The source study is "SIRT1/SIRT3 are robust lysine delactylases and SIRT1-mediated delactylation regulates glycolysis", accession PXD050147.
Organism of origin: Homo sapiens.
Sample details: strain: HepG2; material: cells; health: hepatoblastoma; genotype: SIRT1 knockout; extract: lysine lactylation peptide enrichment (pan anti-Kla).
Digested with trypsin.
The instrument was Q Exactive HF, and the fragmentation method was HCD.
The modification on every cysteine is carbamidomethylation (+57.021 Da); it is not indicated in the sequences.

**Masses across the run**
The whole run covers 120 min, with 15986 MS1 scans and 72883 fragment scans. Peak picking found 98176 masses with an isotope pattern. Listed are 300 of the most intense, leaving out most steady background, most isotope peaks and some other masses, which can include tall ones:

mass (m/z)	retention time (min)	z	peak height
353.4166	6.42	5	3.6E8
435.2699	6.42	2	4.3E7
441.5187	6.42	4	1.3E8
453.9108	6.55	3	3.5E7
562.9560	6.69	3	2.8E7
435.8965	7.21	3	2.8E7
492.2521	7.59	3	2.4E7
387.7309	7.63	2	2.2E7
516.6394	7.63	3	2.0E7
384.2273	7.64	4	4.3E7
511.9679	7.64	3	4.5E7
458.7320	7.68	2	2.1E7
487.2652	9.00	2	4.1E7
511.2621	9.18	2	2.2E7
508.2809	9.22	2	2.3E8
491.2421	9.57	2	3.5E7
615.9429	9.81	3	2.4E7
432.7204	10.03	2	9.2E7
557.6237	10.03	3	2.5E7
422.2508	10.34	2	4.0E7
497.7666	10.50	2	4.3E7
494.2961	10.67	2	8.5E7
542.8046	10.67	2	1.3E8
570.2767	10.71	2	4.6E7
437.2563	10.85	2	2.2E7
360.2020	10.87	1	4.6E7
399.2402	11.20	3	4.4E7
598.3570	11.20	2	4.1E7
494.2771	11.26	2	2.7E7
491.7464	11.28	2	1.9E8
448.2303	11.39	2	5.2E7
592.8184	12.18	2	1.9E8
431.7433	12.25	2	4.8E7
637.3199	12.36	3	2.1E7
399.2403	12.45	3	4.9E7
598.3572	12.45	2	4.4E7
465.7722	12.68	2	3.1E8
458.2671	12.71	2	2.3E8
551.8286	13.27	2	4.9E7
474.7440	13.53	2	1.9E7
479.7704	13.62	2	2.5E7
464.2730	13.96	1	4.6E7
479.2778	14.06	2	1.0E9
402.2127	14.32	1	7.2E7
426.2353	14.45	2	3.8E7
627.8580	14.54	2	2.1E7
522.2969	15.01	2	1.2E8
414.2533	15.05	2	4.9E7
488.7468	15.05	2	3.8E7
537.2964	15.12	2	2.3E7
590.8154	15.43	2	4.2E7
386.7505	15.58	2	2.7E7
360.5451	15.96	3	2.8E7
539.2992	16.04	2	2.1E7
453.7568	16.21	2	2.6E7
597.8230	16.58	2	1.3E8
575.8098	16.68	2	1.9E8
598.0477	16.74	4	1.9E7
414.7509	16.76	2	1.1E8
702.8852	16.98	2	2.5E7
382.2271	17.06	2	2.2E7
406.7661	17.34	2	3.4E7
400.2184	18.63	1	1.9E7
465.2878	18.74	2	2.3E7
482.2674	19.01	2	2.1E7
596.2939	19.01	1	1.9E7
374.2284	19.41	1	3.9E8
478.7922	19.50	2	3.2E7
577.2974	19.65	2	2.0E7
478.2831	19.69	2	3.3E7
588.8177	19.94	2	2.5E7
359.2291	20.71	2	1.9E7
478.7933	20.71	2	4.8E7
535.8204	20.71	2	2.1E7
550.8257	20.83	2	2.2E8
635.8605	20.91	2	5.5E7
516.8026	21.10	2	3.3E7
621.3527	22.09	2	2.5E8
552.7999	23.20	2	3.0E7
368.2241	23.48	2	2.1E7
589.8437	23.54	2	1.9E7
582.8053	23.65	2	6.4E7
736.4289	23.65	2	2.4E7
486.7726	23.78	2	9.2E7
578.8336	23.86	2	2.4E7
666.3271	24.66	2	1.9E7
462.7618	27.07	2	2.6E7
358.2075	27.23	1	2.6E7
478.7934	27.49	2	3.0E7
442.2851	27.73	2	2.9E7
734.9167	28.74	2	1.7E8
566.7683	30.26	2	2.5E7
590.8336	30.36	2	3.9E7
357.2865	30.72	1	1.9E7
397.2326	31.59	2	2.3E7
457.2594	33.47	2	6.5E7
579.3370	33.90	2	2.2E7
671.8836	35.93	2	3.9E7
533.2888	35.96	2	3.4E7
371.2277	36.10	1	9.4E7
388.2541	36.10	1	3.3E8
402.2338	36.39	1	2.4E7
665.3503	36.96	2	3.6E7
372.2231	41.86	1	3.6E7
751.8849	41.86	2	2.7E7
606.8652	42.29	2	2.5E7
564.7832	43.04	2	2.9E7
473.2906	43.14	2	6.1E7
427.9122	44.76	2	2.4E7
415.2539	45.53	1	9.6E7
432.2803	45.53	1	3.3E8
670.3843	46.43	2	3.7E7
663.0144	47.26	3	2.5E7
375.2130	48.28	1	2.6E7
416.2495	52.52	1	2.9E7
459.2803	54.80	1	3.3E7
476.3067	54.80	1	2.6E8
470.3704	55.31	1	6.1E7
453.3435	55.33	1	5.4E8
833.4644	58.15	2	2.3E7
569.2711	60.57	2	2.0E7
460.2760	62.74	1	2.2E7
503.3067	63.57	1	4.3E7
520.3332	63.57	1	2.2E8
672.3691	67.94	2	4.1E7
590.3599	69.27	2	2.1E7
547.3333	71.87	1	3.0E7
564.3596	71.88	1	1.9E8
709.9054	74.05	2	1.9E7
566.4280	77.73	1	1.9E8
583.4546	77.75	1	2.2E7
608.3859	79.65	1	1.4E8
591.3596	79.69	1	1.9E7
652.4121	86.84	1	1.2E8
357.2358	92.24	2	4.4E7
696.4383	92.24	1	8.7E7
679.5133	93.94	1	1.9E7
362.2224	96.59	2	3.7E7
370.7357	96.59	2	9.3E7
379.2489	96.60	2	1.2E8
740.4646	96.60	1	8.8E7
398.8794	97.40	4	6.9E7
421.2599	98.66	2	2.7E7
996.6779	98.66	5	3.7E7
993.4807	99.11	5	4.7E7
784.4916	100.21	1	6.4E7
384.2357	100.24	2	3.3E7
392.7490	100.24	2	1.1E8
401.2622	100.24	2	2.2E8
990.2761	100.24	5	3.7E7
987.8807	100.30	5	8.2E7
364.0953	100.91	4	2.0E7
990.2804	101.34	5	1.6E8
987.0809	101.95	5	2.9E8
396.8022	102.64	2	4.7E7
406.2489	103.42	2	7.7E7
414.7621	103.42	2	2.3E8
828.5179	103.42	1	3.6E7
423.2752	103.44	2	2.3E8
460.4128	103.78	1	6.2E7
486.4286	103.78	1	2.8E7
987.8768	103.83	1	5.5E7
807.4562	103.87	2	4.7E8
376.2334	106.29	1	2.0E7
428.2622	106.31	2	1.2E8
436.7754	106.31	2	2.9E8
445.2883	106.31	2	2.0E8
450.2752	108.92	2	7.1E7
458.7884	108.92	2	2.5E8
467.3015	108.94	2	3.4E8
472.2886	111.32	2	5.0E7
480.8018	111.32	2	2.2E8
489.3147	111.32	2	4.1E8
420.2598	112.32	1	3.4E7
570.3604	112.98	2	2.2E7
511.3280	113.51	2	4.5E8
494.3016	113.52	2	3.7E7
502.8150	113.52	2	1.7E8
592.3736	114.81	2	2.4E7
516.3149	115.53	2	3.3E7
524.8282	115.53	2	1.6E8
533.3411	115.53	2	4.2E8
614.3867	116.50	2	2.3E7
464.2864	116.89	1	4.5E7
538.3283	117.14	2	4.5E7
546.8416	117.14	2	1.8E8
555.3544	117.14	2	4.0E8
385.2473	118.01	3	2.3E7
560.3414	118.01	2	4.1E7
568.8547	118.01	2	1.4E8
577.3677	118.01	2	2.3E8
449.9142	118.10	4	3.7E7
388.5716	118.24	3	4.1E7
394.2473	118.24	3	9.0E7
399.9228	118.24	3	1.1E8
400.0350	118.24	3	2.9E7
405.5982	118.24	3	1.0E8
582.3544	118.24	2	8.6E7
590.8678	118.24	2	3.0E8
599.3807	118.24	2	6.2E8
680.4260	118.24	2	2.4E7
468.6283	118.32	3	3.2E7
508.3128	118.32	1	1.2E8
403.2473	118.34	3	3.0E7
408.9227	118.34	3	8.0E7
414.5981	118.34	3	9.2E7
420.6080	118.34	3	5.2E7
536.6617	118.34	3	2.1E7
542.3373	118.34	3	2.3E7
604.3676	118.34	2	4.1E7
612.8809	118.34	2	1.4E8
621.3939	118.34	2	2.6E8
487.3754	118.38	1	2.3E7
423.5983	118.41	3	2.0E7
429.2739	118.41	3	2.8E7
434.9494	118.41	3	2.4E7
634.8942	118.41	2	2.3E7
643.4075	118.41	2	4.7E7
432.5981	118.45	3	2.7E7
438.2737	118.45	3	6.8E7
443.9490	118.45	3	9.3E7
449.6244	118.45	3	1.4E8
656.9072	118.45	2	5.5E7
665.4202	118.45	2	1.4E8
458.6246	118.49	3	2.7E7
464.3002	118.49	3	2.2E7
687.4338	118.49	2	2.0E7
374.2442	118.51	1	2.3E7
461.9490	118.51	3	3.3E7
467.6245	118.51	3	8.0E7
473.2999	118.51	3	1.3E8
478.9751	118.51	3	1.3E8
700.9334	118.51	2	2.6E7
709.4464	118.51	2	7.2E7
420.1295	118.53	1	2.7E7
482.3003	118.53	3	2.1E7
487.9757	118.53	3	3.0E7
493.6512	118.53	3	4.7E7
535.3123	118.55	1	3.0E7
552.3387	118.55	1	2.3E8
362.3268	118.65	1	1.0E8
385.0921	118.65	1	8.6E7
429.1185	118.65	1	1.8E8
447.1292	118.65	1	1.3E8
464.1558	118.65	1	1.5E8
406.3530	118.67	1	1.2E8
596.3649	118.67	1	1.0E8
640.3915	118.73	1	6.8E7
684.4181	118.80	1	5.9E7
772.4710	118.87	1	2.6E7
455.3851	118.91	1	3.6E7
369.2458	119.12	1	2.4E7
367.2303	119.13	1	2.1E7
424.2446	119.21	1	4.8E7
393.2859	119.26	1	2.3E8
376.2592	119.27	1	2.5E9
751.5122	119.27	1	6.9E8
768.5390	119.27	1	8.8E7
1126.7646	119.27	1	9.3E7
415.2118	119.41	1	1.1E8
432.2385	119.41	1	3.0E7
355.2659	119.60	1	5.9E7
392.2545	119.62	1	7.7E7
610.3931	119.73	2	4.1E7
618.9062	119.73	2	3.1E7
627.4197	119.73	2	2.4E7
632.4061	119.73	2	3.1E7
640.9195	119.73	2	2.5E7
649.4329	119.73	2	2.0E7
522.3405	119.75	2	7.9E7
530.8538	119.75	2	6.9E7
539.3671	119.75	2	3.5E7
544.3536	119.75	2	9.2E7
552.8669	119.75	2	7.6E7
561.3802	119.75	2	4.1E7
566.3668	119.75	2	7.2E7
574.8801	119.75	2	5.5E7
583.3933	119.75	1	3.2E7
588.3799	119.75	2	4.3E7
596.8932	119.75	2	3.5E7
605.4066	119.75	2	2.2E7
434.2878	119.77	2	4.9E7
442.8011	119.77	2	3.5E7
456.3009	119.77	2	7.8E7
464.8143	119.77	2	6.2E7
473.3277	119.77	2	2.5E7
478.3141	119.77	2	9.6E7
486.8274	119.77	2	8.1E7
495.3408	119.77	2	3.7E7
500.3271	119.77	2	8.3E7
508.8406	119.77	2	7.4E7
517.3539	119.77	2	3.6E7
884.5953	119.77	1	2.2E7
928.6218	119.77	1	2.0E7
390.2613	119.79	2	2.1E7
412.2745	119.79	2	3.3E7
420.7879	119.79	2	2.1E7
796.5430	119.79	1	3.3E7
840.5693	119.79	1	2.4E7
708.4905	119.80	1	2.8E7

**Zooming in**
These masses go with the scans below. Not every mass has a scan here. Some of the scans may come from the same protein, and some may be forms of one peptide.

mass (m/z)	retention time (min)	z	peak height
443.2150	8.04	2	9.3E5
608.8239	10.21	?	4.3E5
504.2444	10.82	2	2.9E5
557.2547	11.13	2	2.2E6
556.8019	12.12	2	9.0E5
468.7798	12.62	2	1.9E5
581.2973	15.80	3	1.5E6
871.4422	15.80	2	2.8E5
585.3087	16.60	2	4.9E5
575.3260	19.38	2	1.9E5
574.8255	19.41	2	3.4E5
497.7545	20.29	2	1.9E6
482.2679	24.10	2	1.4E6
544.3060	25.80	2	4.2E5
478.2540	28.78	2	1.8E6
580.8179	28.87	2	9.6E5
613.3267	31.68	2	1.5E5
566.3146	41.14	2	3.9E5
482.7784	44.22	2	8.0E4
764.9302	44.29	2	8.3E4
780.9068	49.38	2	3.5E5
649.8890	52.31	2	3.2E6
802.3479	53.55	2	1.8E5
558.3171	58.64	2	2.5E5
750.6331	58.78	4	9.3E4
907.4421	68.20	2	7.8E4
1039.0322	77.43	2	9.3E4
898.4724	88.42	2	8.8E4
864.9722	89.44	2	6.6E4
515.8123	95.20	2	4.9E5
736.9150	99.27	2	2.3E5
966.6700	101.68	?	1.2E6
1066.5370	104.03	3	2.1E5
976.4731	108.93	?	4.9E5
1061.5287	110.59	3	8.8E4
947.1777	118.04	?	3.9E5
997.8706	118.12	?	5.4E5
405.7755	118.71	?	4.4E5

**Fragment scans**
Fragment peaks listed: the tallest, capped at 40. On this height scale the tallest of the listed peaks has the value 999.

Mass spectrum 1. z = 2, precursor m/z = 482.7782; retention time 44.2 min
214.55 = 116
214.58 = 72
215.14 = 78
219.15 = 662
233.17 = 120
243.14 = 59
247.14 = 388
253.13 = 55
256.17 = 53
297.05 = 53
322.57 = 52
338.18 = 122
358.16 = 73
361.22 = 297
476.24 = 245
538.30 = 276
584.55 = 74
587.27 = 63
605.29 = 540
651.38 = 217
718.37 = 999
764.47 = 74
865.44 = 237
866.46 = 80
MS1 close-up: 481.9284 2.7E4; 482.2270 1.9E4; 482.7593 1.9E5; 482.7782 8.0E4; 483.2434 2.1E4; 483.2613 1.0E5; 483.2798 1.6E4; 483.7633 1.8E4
Putative peptide: EALLK[Lactyl]YR
Match probability: 0.40
From: AT-rich interactive domain-containing protein 5B (ARID5B, Q14865), if the peptide is right
Ions assigned: 338.18 -> y2, 538.30 -> y3, 651.38 -> y4, 764.47 -> y5

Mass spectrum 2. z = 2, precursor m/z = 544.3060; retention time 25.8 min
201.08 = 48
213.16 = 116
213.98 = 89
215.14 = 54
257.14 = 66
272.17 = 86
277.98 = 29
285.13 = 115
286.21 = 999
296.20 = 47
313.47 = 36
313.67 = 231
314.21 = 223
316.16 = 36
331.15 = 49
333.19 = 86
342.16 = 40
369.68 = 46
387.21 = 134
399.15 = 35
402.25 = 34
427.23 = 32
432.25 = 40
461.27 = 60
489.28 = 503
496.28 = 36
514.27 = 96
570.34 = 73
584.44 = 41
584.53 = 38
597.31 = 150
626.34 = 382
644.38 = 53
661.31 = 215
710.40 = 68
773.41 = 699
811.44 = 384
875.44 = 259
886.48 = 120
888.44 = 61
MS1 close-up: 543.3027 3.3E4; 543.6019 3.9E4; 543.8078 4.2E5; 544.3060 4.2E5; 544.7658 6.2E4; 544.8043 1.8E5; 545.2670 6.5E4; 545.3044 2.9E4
Putative peptide: K[Lactyl]IFHGVGTR isolated at M+1
Match probability: 0.90
From: Mediator of DNA damage checkpoint protein 1 (MDC1, Q14676)
Ions assigned: 257.14 -> int. FH-CO, 285.13 -> int. FH, 286.21 -> a2, 296.20 -> b2-H2O, 313.67 -> y6^2, 314.21 -> b2, 316.16 -> y3-NH3, 333.19 -> y3, 342.16 -> int. FHG, 387.21 -> y7^2, 432.25 -> y4, 461.27 -> b3, 489.28 -> y5, 626.34 -> y6, 773.41 -> y7, 811.44 -> b7, 886.48 -> y8

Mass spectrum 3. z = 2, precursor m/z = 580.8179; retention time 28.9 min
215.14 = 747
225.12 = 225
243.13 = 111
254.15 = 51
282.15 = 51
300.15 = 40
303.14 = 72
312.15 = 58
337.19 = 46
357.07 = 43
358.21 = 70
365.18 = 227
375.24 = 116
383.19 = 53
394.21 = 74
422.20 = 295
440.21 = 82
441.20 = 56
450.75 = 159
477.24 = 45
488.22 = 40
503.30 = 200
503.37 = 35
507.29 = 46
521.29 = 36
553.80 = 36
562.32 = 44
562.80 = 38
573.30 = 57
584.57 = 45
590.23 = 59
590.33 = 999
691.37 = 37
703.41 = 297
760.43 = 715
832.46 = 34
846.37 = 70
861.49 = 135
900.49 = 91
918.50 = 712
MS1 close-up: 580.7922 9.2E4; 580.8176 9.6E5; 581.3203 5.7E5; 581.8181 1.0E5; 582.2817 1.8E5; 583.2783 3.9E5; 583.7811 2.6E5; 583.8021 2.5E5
Putative peptide: ELGTGLSQK[Lactyl]R
Match probability: 0.90
From: DNA topoisomerase 2-binding protein 1 (TOPBP1, Q92547)
Ions assigned: 215.14 -> a2, 225.12 -> b2-H2O, 243.13 -> b2, 282.15 -> b3-H2O, 300.15 -> b3, 358.21 -> y2-NH3, 375.24 -> y2, 383.19 -> b4-H2O, 440.21 -> b5-H2O, 450.75 -> y8-H2O^2, 503.30 -> y3, 507.29 -> y9-H2O^2, 573.30 -> y4-NH3, 590.33 -> y4, 703.41 -> y5, 760.43 -> y6, 861.49 -> y7, 900.49 -> y8-H2O, 918.50 -> y8

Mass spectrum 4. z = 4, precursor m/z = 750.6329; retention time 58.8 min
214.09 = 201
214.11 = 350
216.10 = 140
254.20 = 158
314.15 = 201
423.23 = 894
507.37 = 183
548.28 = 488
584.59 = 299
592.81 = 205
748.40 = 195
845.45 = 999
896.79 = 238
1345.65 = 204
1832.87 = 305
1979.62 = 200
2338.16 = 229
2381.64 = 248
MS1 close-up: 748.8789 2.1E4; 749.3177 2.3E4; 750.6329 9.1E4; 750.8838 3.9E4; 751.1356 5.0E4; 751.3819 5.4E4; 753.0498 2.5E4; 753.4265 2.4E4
Putative peptide: AAGNPGSLAAPIDHKPCSAPLEPK[Lactyl]SQASR
Match probability: 0.40
From: Mediator of DNA damage checkpoint protein 1 (MDC1, Q14676), if the peptide is right
Ions assigned: 314.15 -> b4, 423.23 -> y7^2, 548.28 -> y5, 592.81 -> y10^2, 748.40 -> y6, 845.45 -> y7

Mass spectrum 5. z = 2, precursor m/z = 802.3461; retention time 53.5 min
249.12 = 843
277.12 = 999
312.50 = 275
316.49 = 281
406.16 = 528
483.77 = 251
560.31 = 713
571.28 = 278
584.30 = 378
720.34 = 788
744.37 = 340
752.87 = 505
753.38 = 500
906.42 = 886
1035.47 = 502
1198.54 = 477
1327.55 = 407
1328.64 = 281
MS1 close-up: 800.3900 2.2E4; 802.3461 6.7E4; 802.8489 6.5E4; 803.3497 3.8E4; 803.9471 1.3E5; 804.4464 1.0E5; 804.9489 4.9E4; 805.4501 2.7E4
Putative peptide: FEEYEWCGQK[Lactyl]R
Match probability: 0.75
From: E3 ubiquitin-protein ligase RNF220 (RNF220, Q5VTB9), if the peptide is right
Ions assigned: 249.12 -> a2, 277.12 -> b2, 406.16 -> b3, 560.31 -> y4, 720.34 -> y5, 906.42 -> y6, 1035.47 -> y7, 1198.54 -> y8

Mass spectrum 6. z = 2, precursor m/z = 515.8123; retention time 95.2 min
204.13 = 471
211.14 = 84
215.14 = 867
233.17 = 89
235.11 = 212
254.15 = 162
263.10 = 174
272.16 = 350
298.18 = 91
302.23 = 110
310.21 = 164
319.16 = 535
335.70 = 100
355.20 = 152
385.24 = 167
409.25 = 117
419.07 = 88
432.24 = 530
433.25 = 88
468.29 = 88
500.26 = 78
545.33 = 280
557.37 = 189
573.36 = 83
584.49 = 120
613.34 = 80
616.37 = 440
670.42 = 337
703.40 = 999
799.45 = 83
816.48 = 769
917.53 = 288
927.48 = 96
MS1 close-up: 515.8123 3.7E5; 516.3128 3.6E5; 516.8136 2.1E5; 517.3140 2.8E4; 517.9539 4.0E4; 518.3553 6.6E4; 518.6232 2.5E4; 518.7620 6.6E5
Putative peptide: LTLSALLDGK
Match probability: 0.50
Alternative assignments: LTLSALIDGK (0.50)
The sequence fits with Ile and with Leu.
From: Non-selective voltage-gated ion channel VDAC1 (VDAC1, P21796) (or a close relative)
Ions assigned (first sequence): 204.13 -> y2, 215.14 -> b2, 254.15 -> int. LSA-H2O, 272.16 -> int. LSA, 310.21 -> b3-H2O, 319.16 -> y3, 385.24 -> int. LSAL, 432.24 -> y4, 468.29 -> b5-H2O, 545.33 -> y5, 616.37 -> y6, 703.40 -> y7, 799.45 -> y8-NH3, 816.48 -> y8, 917.53 -> y9

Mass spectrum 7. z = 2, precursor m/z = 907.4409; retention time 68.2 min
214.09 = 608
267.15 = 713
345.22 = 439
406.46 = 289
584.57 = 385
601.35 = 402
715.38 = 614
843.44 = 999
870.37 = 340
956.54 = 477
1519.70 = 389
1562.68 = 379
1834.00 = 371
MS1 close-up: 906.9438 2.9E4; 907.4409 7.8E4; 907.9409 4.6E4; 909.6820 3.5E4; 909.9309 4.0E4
Putative peptide: FFSDCK[Lactyl]IQNGAQGIR isolated at M+1
Match probability: 0.40
From: Heterogeneous nuclear ribonucleoprotein H (HNRNPH1, P31943), if the peptide is right
Ions assigned: 267.15 -> a2, 345.22 -> y3, 601.35 -> y6, 715.38 -> y7, 843.44 -> y8, 956.54 -> y9

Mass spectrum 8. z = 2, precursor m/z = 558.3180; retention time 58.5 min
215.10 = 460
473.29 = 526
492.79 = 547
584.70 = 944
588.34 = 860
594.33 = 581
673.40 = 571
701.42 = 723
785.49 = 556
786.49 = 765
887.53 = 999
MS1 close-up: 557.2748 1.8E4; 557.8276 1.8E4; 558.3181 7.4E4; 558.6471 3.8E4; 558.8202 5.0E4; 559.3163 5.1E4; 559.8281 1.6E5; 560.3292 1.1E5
Putative peptide: MPTLK[Lactyl]ANIR
Match probability: 0.70
From: U4/U6 small nuclear ribonucleoprotein Prp3 (PRPF3, O43395), if the peptide is right
Ions assigned: 473.29 -> y4, 492.79 -> y8^2, 673.40 -> y5, 786.49 -> y6, 887.53 -> y7

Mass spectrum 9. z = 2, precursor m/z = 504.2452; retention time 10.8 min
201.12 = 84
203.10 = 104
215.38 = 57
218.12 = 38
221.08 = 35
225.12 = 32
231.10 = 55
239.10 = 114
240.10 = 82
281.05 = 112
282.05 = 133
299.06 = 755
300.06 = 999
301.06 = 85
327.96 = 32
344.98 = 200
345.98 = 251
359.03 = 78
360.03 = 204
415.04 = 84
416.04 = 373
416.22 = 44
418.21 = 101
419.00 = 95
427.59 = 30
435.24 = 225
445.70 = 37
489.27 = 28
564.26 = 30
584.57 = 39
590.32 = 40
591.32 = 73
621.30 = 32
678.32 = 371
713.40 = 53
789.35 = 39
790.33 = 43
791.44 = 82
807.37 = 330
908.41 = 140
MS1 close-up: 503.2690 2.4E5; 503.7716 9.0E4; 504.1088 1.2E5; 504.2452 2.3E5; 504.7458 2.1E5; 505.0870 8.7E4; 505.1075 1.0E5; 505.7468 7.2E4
Putative peptide: VTEGGEPYR
Match probability: 0.95
From: Neutral alpha-glucosidase AB (GANAB, Q14697)
Ions assigned: 201.12 -> b2, 418.21 -> y3-NH3, 435.24 -> y3, 621.30 -> y5, 678.32 -> y6, 789.35 -> y7-H2O, 790.33 -> y7-NH3, 807.37 -> y7, 908.41 -> y8

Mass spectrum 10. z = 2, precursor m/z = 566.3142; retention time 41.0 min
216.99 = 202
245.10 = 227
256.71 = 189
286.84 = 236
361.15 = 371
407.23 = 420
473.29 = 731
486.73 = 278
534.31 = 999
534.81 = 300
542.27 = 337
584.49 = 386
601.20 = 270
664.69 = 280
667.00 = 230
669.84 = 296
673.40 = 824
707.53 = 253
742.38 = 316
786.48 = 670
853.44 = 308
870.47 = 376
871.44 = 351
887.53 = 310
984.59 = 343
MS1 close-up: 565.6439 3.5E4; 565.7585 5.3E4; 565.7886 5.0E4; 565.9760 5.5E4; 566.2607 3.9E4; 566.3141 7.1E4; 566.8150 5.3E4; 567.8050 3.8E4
Putative peptide: M[Oxidation]PTLK[Lactyl]ANIR
Match probability: 0.75
From: U4/U6 small nuclear ribonucleoprotein Prp3 (PRPF3, O43395), if the peptide is right
Ions assigned: 245.10 -> b2, 473.29 -> y4, 534.31 -> precursor-CH4SO^2, 673.40 -> y5, 786.48 -> y6, 887.53 -> y7, 984.59 -> y8

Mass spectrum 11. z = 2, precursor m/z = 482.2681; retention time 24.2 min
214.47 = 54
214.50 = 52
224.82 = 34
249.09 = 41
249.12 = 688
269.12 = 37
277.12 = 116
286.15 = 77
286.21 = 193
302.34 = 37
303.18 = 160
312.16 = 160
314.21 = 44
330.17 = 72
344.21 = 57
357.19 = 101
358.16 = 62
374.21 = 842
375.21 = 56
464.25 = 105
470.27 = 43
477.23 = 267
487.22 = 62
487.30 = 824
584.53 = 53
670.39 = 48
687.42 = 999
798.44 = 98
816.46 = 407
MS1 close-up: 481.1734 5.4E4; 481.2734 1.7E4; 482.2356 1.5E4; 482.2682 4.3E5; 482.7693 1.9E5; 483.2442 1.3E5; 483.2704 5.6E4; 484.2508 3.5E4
Putative peptide: FEK[Lactyl]IAQR
Match probability: 0.75
From: U4/U6 small nuclear ribonucleoprotein Prp3 (PRPF3, O43395), if the peptide is right
Ions assigned: 249.12 -> a2, 277.12 -> b2, 286.15 -> y2-NH3, 286.21 -> int. K[Lactyl]I-CO, 303.18 -> y2, 312.16 -> int. EK[Lactyl]-H2O, 314.21 -> int. K[Lactyl]I, 330.17 -> int. EK[Lactyl], 344.21 -> y5^2, 357.19 -> y3-NH3, 374.21 -> y3, 470.27 -> y4-NH3, 477.23 -> b3, 487.30 -> y4, 670.39 -> y5-NH3, 687.42 -> y5, 798.44 -> y6-H2O, 816.46 -> y6

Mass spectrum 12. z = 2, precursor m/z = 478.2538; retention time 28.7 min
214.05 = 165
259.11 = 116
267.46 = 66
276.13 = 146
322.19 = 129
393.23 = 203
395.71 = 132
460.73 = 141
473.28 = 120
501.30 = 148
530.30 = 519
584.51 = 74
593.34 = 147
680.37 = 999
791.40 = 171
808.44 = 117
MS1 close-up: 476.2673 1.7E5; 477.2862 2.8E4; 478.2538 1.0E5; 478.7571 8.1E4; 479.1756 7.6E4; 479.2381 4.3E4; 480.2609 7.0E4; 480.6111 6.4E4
Putative peptide: FQSK[Lactyl]AFR
Match probability: 0.90
From: DNA topoisomerase 2-binding protein 1 (TOPBP1, Q92547)
Ions assigned: 259.11 -> b2-NH3, 276.13 -> b2, 322.19 -> y2, 393.23 -> y3, 395.71 -> y6-H2O^2, 593.34 -> y4, 680.37 -> y5, 791.40 -> y6-NH3, 808.44 -> y6

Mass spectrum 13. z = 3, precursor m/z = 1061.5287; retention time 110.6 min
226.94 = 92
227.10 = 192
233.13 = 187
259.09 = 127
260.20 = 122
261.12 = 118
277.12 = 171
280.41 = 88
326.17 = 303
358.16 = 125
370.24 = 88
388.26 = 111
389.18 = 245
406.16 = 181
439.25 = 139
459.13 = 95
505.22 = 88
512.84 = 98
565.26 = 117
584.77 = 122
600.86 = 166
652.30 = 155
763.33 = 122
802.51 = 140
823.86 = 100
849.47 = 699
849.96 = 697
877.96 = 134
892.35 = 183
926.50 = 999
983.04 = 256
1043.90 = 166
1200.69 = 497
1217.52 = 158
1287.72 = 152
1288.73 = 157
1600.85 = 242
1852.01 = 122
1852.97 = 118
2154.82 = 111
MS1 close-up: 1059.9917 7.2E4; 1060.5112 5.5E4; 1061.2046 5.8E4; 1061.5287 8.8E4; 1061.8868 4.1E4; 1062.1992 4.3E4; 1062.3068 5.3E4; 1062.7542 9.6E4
Putative peptide: FEEVEEEPEVIPGPPSESPGMLTK[Lactyl]LQIK isolated at M+1
Match probability: 0.90
From: U4/U6 small nuclear ribonucleoprotein Prp3 (PRPF3, O43395)
Ions assigned: 227.10 -> int. EP, 259.09 -> int. EE, 260.20 -> y2, 277.12 -> b2, 326.17 -> int. PEV, 358.16 -> int. EEV, 388.26 -> y3, 406.16 -> b3, 439.25 -> int. PEVI, 505.22 -> b4, 565.26 -> int. PGPPSE, 600.86 -> y10^2, 763.33 -> b6, 802.51 -> y6, 849.47 -> y15^2, 877.96 -> y16^2, 892.35 -> b7, 926.50 -> y17^2, 983.04 -> y18^2, 1200.69 -> y10, 1217.52 -> b10, 1287.72 -> y11, 1600.85 -> y14, 1852.01 -> y17

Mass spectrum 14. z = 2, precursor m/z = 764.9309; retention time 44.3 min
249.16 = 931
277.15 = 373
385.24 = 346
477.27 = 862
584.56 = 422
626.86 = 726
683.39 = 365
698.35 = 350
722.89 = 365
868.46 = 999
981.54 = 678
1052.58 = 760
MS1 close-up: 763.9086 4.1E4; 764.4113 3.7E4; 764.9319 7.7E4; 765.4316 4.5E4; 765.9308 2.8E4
Putative peptide: YLK[Lactyl]ALGIHQTGQK
Match probability: 0.90
From: Transcriptional regulator QRICH1 (QRICH1, Q2TAL8)
Ions assigned: 249.16 -> a2, 277.15 -> b2, 385.24 -> int. LK[Lactyl]A, 477.27 -> b3, 626.86 -> y11^2, 683.39 -> y12^2, 698.35 -> y6, 868.46 -> y8, 981.54 -> y9, 1052.58 -> y10

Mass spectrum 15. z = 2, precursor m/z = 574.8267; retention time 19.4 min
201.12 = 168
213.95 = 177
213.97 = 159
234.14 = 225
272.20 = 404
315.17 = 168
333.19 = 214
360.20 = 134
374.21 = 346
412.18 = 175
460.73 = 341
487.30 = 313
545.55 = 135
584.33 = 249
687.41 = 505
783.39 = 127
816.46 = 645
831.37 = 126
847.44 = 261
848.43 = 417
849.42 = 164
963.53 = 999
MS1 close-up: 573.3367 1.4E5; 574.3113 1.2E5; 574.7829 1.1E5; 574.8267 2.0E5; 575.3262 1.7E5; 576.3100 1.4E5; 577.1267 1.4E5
Putative peptide: GKFEK[Lactyl]IAQR
Match probability: 0.75
From: U4/U6 small nuclear ribonucleoprotein Prp3 (PRPF3, O43395), if the peptide is right
Ions assigned: 333.19 -> b3, 374.21 -> y3, 487.30 -> y4, 687.41 -> y5, 816.46 -> y6, 963.53 -> y7

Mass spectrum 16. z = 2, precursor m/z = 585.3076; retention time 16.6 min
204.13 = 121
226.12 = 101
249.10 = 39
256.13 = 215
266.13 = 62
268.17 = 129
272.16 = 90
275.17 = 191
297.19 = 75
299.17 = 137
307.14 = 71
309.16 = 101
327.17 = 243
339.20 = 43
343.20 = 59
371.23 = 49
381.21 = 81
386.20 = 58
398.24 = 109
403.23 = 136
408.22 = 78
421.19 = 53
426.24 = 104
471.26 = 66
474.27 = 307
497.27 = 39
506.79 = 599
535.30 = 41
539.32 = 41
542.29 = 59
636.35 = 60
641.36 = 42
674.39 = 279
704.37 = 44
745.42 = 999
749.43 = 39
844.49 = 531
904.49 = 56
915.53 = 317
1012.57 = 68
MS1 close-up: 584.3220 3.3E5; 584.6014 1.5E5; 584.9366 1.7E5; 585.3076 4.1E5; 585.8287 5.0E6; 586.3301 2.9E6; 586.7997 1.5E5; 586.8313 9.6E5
Putative peptide: HQK[Lactyl]GLLNCK
Match probability: 0.40
From: Mediator of DNA damage checkpoint protein 1 (MDC1, Q14676), if the peptide is right
Ions assigned: 249.10 -> b2-NH3, 266.13 -> b2, 307.14 -> y2, 421.19 -> y3, 636.35 -> b5, 704.37 -> y6, 749.43 -> b6, 904.49 -> y7

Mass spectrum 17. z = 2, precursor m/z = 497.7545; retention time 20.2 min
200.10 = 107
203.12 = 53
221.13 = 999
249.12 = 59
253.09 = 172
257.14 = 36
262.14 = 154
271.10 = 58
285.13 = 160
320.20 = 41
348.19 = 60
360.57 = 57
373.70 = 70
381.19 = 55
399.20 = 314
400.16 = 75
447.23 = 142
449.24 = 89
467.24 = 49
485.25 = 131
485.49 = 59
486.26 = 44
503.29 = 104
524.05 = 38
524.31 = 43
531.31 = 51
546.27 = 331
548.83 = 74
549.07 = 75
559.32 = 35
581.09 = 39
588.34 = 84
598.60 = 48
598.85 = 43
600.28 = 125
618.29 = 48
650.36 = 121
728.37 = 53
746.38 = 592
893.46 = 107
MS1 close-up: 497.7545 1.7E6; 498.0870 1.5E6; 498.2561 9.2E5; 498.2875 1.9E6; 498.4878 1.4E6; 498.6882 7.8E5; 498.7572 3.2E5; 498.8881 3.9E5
Putative peptide: TFK[Lactyl]FHDK
Match probability: 0.90
From: U4/U6 small nuclear ribonucleoprotein Prp3 (PRPF3, O43395)
Ions assigned: 221.13 -> a2, 249.12 -> b2, 253.09 -> int. HD, 257.14 -> int. FH-CO, 262.14 -> y2, 285.13 -> int. FH, 320.20 -> int. FK[Lactyl]-CO, 348.19 -> int. FK[Lactyl], 373.70 -> y5^2, 381.19 -> y3-H2O, 399.20 -> y3, 447.23 -> y6^2, 449.24 -> b3, 546.27 -> y4, 600.28 -> int. K[Lactyl]FHD, 728.37 -> y5-H2O, 746.38 -> y5, 893.46 -> y6

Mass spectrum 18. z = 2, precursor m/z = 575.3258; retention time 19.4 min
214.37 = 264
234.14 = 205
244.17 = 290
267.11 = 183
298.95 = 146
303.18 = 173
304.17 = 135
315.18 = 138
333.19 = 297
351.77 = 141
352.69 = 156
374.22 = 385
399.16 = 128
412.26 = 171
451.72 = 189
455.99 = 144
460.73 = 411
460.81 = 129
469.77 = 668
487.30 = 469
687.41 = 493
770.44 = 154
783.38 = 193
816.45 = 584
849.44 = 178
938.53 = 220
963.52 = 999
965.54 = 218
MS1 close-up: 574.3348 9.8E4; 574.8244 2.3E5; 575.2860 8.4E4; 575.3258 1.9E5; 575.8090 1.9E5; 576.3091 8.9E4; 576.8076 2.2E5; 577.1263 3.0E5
Putative peptide: GKFEK[Lactyl]IAQR isolated at M+1
Match probability: 0.90
From: U4/U6 small nuclear ribonucleoprotein Prp3 (PRPF3, O43395)
Ions assigned: 303.18 -> y2, 315.18 -> b3-H2O, 333.19 -> b3, 374.22 -> y3, 487.30 -> y4, 687.41 -> y5, 816.45 -> y6, 963.52 -> y7

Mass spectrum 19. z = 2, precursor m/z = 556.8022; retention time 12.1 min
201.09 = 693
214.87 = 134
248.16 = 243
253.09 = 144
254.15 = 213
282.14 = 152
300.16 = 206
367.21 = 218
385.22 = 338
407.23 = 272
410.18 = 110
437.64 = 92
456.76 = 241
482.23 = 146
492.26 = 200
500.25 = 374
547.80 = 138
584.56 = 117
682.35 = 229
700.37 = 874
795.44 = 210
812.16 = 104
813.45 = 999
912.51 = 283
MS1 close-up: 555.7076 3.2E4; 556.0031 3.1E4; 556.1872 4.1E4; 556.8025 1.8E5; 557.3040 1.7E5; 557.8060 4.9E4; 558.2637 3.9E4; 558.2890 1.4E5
Putative peptide: EAVLK[Lactyl]DHTK
Match probability: 0.75
From: Mediator of DNA damage checkpoint protein 1 (MDC1, Q14676), if the peptide is right
Ions assigned: 201.09 -> b2, 248.16 -> y2, 253.09 -> int. DH, 282.14 -> b3-H2O, 300.16 -> b3, 367.21 -> y3-H2O, 385.22 -> y3, 407.23 -> y6^2, 456.76 -> y7^2, 482.23 -> y4-H2O, 500.25 -> y4, 547.80 -> precursor-H2O^2, 682.35 -> y5-H2O, 700.37 -> y5, 795.44 -> y6-H2O, 813.45 -> y6, 912.51 -> y7

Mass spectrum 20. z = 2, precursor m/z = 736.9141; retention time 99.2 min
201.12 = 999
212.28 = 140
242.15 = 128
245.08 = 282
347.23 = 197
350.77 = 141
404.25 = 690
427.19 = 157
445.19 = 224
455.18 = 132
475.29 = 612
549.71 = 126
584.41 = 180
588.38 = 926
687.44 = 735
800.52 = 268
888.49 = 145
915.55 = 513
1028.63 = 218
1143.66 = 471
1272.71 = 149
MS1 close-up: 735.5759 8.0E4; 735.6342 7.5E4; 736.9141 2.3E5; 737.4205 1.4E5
Putative peptide: SLEDLDLVIAGK[Lactyl]K
Match probability: 0.85
From: AT-rich interactive domain-containing protein 5B (ARID5B, Q14865)
Ions assigned: 201.12 -> b2, 242.15 -> int. IAG, 245.08 -> int. ED, 347.23 -> y2, 404.25 -> y3, 427.19 -> b4-H2O, 445.19 -> b4, 475.29 -> y4, 588.38 -> y5, 687.44 -> y6, 800.52 -> y7, 915.55 -> y8, 1028.63 -> y9, 1143.66 -> y10, 1272.71 -> y11

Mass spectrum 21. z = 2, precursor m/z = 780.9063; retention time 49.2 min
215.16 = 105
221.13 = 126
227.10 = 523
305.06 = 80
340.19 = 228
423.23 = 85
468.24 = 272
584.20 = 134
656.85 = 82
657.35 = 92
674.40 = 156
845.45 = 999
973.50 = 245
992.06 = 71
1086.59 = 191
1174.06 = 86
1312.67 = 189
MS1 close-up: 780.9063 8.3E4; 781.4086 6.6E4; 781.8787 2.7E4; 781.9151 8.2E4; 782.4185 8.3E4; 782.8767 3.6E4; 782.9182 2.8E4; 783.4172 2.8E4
Putative peptide: FTPELQPK[Lactyl]ASQSR
Match probability: 0.35
From: Mediator of DNA damage checkpoint protein 1 (MDC1, Q14676), if the peptide is right
Ions assigned: 221.13 -> a2, 227.10 -> int. PE, 340.19 -> int. PEL, 423.23 -> y7^2, 468.24 -> int. PELQ, 656.85 -> y11^2, 657.35 -> y11^2 isotope, 845.45 -> y7, 973.50 -> y8, 1086.59 -> y9, 1312.67 -> y11

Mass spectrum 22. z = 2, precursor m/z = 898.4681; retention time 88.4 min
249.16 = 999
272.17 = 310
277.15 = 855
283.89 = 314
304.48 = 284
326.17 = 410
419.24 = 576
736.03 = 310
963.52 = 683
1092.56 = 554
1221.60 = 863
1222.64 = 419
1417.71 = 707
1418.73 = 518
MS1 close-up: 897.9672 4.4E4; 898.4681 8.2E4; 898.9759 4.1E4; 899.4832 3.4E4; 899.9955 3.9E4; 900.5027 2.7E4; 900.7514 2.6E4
Putative peptide: IYTPVEESSIGK[Lactyl]FPR isolated at M+1
Match probability: 0.90
From: Anaphase-promoting complex subunit 10 (ANAPC10, Q9UM13)
Ions assigned: 249.16 -> a2, 272.17 -> y2, 277.15 -> b2, 326.17 -> int. PVE, 419.24 -> y3, 963.52 -> y8, 1092.56 -> y9, 1221.60 -> y10, 1417.71 -> y12

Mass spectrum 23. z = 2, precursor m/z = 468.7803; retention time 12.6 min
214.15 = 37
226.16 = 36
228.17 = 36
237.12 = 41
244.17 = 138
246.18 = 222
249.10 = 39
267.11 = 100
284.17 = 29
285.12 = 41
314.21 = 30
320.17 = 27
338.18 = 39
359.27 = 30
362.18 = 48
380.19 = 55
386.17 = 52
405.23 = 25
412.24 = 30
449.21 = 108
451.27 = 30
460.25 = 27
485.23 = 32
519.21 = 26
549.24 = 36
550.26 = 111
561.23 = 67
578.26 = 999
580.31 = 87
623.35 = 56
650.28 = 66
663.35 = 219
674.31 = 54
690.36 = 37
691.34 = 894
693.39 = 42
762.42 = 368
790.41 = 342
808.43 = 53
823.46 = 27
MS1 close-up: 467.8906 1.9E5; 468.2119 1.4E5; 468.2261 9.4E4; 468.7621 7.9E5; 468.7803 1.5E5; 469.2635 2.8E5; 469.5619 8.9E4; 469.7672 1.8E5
Putative peptide: IK[Lactyl]HEIPK
Match probability: 0.40
From: AT-rich interactive domain-containing protein 5B (ARID5B, Q14865), if the peptide is right
Ions assigned: 226.16 -> y2-H2O, 244.17 -> y2, 314.21 -> b2, 412.24 -> y6^2, 451.27 -> b3, 580.31 -> b4, 623.35 -> y5, 693.39 -> b5, 823.46 -> y6

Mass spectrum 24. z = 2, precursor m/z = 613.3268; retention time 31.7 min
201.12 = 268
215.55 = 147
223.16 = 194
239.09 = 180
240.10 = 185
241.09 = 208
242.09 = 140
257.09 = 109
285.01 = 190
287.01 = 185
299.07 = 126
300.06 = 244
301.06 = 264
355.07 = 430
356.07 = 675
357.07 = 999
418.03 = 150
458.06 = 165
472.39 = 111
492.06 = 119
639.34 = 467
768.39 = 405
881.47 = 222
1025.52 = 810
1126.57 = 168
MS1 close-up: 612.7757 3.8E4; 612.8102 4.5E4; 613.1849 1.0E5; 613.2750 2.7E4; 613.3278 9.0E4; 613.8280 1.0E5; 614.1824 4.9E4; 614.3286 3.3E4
Putative peptide: VTGSLETK[Lactyl]YR
Match probability: 0.75
From: Non-selective voltage-gated ion channel VDAC1 (VDAC1, P21796), if the peptide is right
Ions assigned: 201.12 -> b2, 639.34 -> y4, 768.39 -> y5, 881.47 -> y6, 1025.52 -> y8, 1126.57 -> y9

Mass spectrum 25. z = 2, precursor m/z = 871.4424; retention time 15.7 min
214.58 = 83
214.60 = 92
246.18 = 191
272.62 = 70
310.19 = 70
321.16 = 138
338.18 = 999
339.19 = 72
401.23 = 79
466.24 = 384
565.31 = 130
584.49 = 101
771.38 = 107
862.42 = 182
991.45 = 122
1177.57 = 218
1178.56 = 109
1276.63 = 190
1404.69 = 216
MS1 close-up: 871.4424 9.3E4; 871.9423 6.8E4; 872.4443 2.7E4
Putative peptide: K[Lactyl]HQVSVEGTNQTDVK
Match probability: 0.40
From: Mediator of DNA damage checkpoint protein 1 (MDC1, Q14676), if the peptide is right
Ions assigned: 246.18 -> y2, 310.19 -> a2, 321.16 -> b2-NH3, 338.18 -> b2, 466.24 -> b3, 565.31 -> b4, 771.38 -> y14^2, 862.42 -> y8, 1177.57 -> y11, 1276.63 -> y12, 1404.69 -> y13

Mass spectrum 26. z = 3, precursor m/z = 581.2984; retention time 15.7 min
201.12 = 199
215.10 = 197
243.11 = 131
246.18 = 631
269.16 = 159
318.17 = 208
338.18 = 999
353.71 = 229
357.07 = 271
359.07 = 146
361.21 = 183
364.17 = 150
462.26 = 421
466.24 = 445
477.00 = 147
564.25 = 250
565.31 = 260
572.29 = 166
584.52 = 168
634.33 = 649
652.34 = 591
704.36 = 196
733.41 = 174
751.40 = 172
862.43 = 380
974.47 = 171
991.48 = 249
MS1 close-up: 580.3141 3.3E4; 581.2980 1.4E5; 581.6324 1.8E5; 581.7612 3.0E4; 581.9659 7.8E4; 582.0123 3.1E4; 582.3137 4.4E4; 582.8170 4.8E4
Putative peptide: K[Lactyl]HQVSVEGTNQTDVK
Match probability: 0.75
From: Mediator of DNA damage checkpoint protein 1 (MDC1, Q14676), if the peptide is right
Ions assigned: 215.10 -> int. DV, 243.11 -> int. NQ, 246.18 -> y2, 338.18 -> b2, 361.21 -> y3, 462.26 -> y4, 466.24 -> b3, 565.31 -> b4, 634.33 -> b5-H2O, 652.34 -> b5, 704.36 -> y6, 733.41 -> b6-H2O, 751.40 -> b6, 862.43 -> y8, 991.48 -> y9

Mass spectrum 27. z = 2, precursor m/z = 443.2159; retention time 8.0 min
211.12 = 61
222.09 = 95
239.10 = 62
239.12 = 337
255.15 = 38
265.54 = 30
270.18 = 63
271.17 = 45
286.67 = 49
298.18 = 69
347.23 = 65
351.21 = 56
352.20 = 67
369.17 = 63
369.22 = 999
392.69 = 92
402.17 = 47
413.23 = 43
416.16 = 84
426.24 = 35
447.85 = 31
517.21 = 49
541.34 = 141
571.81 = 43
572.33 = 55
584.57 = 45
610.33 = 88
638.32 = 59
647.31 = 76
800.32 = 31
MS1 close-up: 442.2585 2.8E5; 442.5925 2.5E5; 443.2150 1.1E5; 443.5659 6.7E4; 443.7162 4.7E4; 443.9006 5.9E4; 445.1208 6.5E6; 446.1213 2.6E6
Putative peptide: THYDPPR
Match probability: 0.95
From: Heterogeneous nuclear ribonucleoprotein H (HNRNPH1, P31943) (or a close relative)
Ions assigned: 211.12 -> a2, 239.12 -> b2, 255.15 -> y2-NH3, 351.21 -> y3-H2O, 352.20 -> y3-NH3, 369.22 -> y3, 392.69 -> y6^2, 402.17 -> b3, 416.16 -> int. HYD, 517.21 -> b4, 647.31 -> y5

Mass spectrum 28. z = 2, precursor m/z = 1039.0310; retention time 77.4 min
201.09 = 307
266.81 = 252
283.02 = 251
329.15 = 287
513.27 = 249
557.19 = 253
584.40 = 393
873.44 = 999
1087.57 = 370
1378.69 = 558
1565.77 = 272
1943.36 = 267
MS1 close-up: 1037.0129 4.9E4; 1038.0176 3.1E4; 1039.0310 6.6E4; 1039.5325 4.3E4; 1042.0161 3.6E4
Putative peptide: AEQLASVQYTLPK[Lactyl]TAGGDR
Match probability: 0.35
From: Tight junction protein 1 (TJP1, Q07157), if the peptide is right
Ions assigned: 201.09 -> b2, 329.15 -> b3, 513.27 -> b5, 873.44 -> y8, 1087.57 -> y10, 1378.69 -> y12

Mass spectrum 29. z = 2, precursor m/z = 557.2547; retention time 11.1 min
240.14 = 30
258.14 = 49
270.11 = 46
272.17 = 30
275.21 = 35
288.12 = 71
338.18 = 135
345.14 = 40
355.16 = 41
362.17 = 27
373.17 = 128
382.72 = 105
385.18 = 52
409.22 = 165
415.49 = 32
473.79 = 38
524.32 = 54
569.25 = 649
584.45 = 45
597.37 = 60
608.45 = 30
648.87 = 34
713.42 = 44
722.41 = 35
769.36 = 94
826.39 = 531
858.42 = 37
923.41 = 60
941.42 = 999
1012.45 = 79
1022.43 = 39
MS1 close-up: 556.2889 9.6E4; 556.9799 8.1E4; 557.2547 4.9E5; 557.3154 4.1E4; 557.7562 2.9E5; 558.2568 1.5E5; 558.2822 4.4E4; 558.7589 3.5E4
Putative peptide: TADGK[Lactyl]CAYR
Match probability: 0.90
From: DNA mismatch repair protein Mlh1 (MLH1, P40692)
Ions assigned: 258.14 -> int. GK[Lactyl], 270.11 -> b3-H2O, 288.12 -> b3, 338.18 -> y2, 345.14 -> b4, 385.18 -> y5^2, 409.22 -> y3, 569.25 -> y4, 769.36 -> y5, 826.39 -> y6, 923.41 -> y7-H2O, 941.42 -> y7, 1012.45 -> y8

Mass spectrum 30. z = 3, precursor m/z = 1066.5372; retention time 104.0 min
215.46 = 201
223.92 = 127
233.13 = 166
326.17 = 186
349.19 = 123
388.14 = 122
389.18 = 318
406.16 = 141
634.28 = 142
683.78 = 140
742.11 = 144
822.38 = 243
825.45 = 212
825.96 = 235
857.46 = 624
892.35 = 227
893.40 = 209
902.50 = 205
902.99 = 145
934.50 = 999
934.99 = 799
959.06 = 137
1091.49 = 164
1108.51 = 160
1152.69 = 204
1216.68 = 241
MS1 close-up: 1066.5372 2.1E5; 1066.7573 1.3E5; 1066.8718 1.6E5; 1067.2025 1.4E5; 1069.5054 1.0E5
Putative peptide: FEEVEEEPEVIPGPPSESPGM[Oxidation]LTKLQIK[Lactyl]
Match probability: 0.20
Alternative assignments: FEEVEEEPEVIPGPPSESPGM[Oxidation]LTK[Lactyl]LQIK (0.15)
The doubt is over which residue is modified.
From: U4/U6 small nuclear ribonucleoprotein Prp3 (PRPF3, O43395), if the peptide is right
Ions assigned (first sequence): 326.17 -> int. PEV, 388.14 -> int. EEE, 406.16 -> b3, 634.28 -> b5, 857.46 -> y15^2, 892.35 -> b7, 902.50 -> y17-CH4SO^2, 934.50 -> y17^2, 1216.68 -> y10

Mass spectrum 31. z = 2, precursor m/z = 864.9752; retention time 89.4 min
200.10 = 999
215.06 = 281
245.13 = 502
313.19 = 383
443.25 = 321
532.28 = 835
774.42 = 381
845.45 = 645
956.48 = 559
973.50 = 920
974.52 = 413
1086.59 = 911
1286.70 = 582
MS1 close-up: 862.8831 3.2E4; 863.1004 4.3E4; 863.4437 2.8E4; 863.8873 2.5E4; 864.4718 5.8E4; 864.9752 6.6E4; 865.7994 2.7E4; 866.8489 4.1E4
Putative peptide: AQLEK[Lactyl]LQAEISQAAR isolated at M+1
Match probability: 0.90
From: U4/U6 small nuclear ribonucleoprotein Prp3 (PRPF3, O43395)
Ions assigned: 200.10 -> b2, 313.19 -> b3, 443.25 -> int. LEK[Lactyl], 532.28 -> y5, 774.42 -> y7, 845.45 -> y8, 956.48 -> y9-NH3, 973.50 -> y9, 1086.59 -> y10, 1286.70 -> y11

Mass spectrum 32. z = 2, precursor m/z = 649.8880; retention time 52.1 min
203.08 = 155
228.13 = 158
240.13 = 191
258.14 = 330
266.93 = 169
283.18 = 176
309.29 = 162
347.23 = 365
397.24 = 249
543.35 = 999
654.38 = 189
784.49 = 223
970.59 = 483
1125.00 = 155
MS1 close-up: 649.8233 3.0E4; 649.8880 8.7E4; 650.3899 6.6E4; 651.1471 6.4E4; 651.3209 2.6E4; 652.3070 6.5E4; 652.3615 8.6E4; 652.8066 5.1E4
Putative peptide: VGTASVLQPVK[Lactyl]K
Match probability: 0.35
From: Transcriptional regulator QRICH1 (QRICH1, Q2TAL8), if the peptide is right
Ions assigned: 240.13 -> b3-H2O, 258.14 -> b3, 347.23 -> y2, 397.24 -> int. PVK[Lactyl], 543.35 -> y4, 654.38 -> y5-NH3, 784.49 -> y6, 970.59 -> y8

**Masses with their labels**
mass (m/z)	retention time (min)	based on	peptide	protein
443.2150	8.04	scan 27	THYDPPR	HNRNPH1 (or a close relative)
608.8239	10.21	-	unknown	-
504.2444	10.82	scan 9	VTEGGEPYR	GANAB
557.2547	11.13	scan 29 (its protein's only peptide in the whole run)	TADGK[Lactyl]CAYR	MLH1 (rests on one peptide)
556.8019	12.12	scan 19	EAVLK[Lactyl]DHTK (uncertain)	MDC1, if the peptide is right
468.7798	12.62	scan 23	IK[Lactyl]HEIPK (only a guess)	ARID5B, if the peptide is right
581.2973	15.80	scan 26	K[Lactyl]HQVSVEGTNQTDVK (uncertain)	MDC1, if the peptide is right
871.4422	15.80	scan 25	K[Lactyl]HQVSVEGTNQTDVK (only a guess)	MDC1, if the peptide is right
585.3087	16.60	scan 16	HQK[Lactyl]GLLNCK (only a guess)	MDC1, if the peptide is right
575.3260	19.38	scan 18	GKFEK[Lactyl]IAQR isolated at M+1	PRPF3
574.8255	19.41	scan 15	GKFEK[Lactyl]IAQR (uncertain)	PRPF3, if the peptide is right
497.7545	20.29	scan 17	TFK[Lactyl]FHDK	PRPF3
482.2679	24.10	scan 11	FEK[Lactyl]IAQR (uncertain)	PRPF3, if the peptide is right
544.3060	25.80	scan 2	K[Lactyl]IFHGVGTR isolated at M+1	MDC1
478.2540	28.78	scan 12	FQSK[Lactyl]AFR	TOPBP1
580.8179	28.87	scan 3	ELGTGLSQK[Lactyl]R	TOPBP1
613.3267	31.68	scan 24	VTGSLETK[Lactyl]YR (uncertain)	VDAC1, if the peptide is right
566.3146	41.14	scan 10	M[Oxidation]PTLK[Lactyl]ANIR (uncertain)	PRPF3, if the peptide is right
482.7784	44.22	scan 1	EALLK[Lactyl]YR (only a guess)	ARID5B, if the peptide is right
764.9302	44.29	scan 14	YLK[Lactyl]ALGIHQTGQK	QRICH1
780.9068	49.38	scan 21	FTPELQPK[Lactyl]ASQSR (only a guess)	MDC1, if the peptide is right
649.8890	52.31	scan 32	VGTASVLQPVK[Lactyl]K (only a guess)	QRICH1, if the peptide is right
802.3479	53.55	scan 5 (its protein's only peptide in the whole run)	FEEYEWCGQK[Lactyl]R (uncertain)	RNF220, if the peptide is right (rests on one peptide)
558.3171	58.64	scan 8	MPTLK[Lactyl]ANIR (uncertain)	PRPF3, if the peptide is right
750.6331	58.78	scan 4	AAGNPGSLAAPIDHKPCSAPLEPK[Lactyl]SQASR (only a guess)	MDC1, if the peptide is right
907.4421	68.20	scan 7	FFSDCK[Lactyl]IQNGAQGIR isolated at M+1 (only a guess)	HNRNPH1, if the peptide is right
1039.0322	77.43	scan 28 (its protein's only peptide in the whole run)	AEQLASVQYTLPK[Lactyl]TAGGDR (only a guess)	TJP1, if the peptide is right (rests on one peptide)
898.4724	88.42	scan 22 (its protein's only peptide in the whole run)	IYTPVEESSIGK[Lactyl]FPR isolated at M+1	ANAPC10 (rests on one peptide)
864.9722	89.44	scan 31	AQLEK[Lactyl]LQAEISQAAR isolated at M+1	PRPF3
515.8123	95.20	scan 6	LTLSALLDGK (I or L uncertain)	VDAC1 (or a close relative)
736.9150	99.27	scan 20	SLEDLDLVIAGK[Lactyl]K	ARID5B
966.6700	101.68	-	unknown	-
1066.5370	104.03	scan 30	FEEVEEEPEVIPGPPSESPGM[Oxidation]LTKLQIK[Lactyl] (only a guess)	PRPF3, if the peptide is right
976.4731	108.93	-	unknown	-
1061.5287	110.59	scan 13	FEEVEEEPEVIPGPPSESPGMLTK[Lactyl]LQIK isolated at M+1	PRPF3
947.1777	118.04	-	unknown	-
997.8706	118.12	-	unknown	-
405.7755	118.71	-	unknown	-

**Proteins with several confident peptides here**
- Scans 3 and 12: 2 peptides of DNA topoisomerase 2-binding protein 1 (TOPBP1, Q92547). These scans cover residues 786-792 and 1498-1507 of its 1522 residues.
- Scans 13, 17, 18 and 31: 4 peptides of U4/U6 small nuclear ribonucleoprotein Prp3 (PRPF3, O43395). These scans cover residues 116-143, 326-341 and 346-360 of its 683 residues. Scans 8, 10, 11, 15 and 30 may belong here too.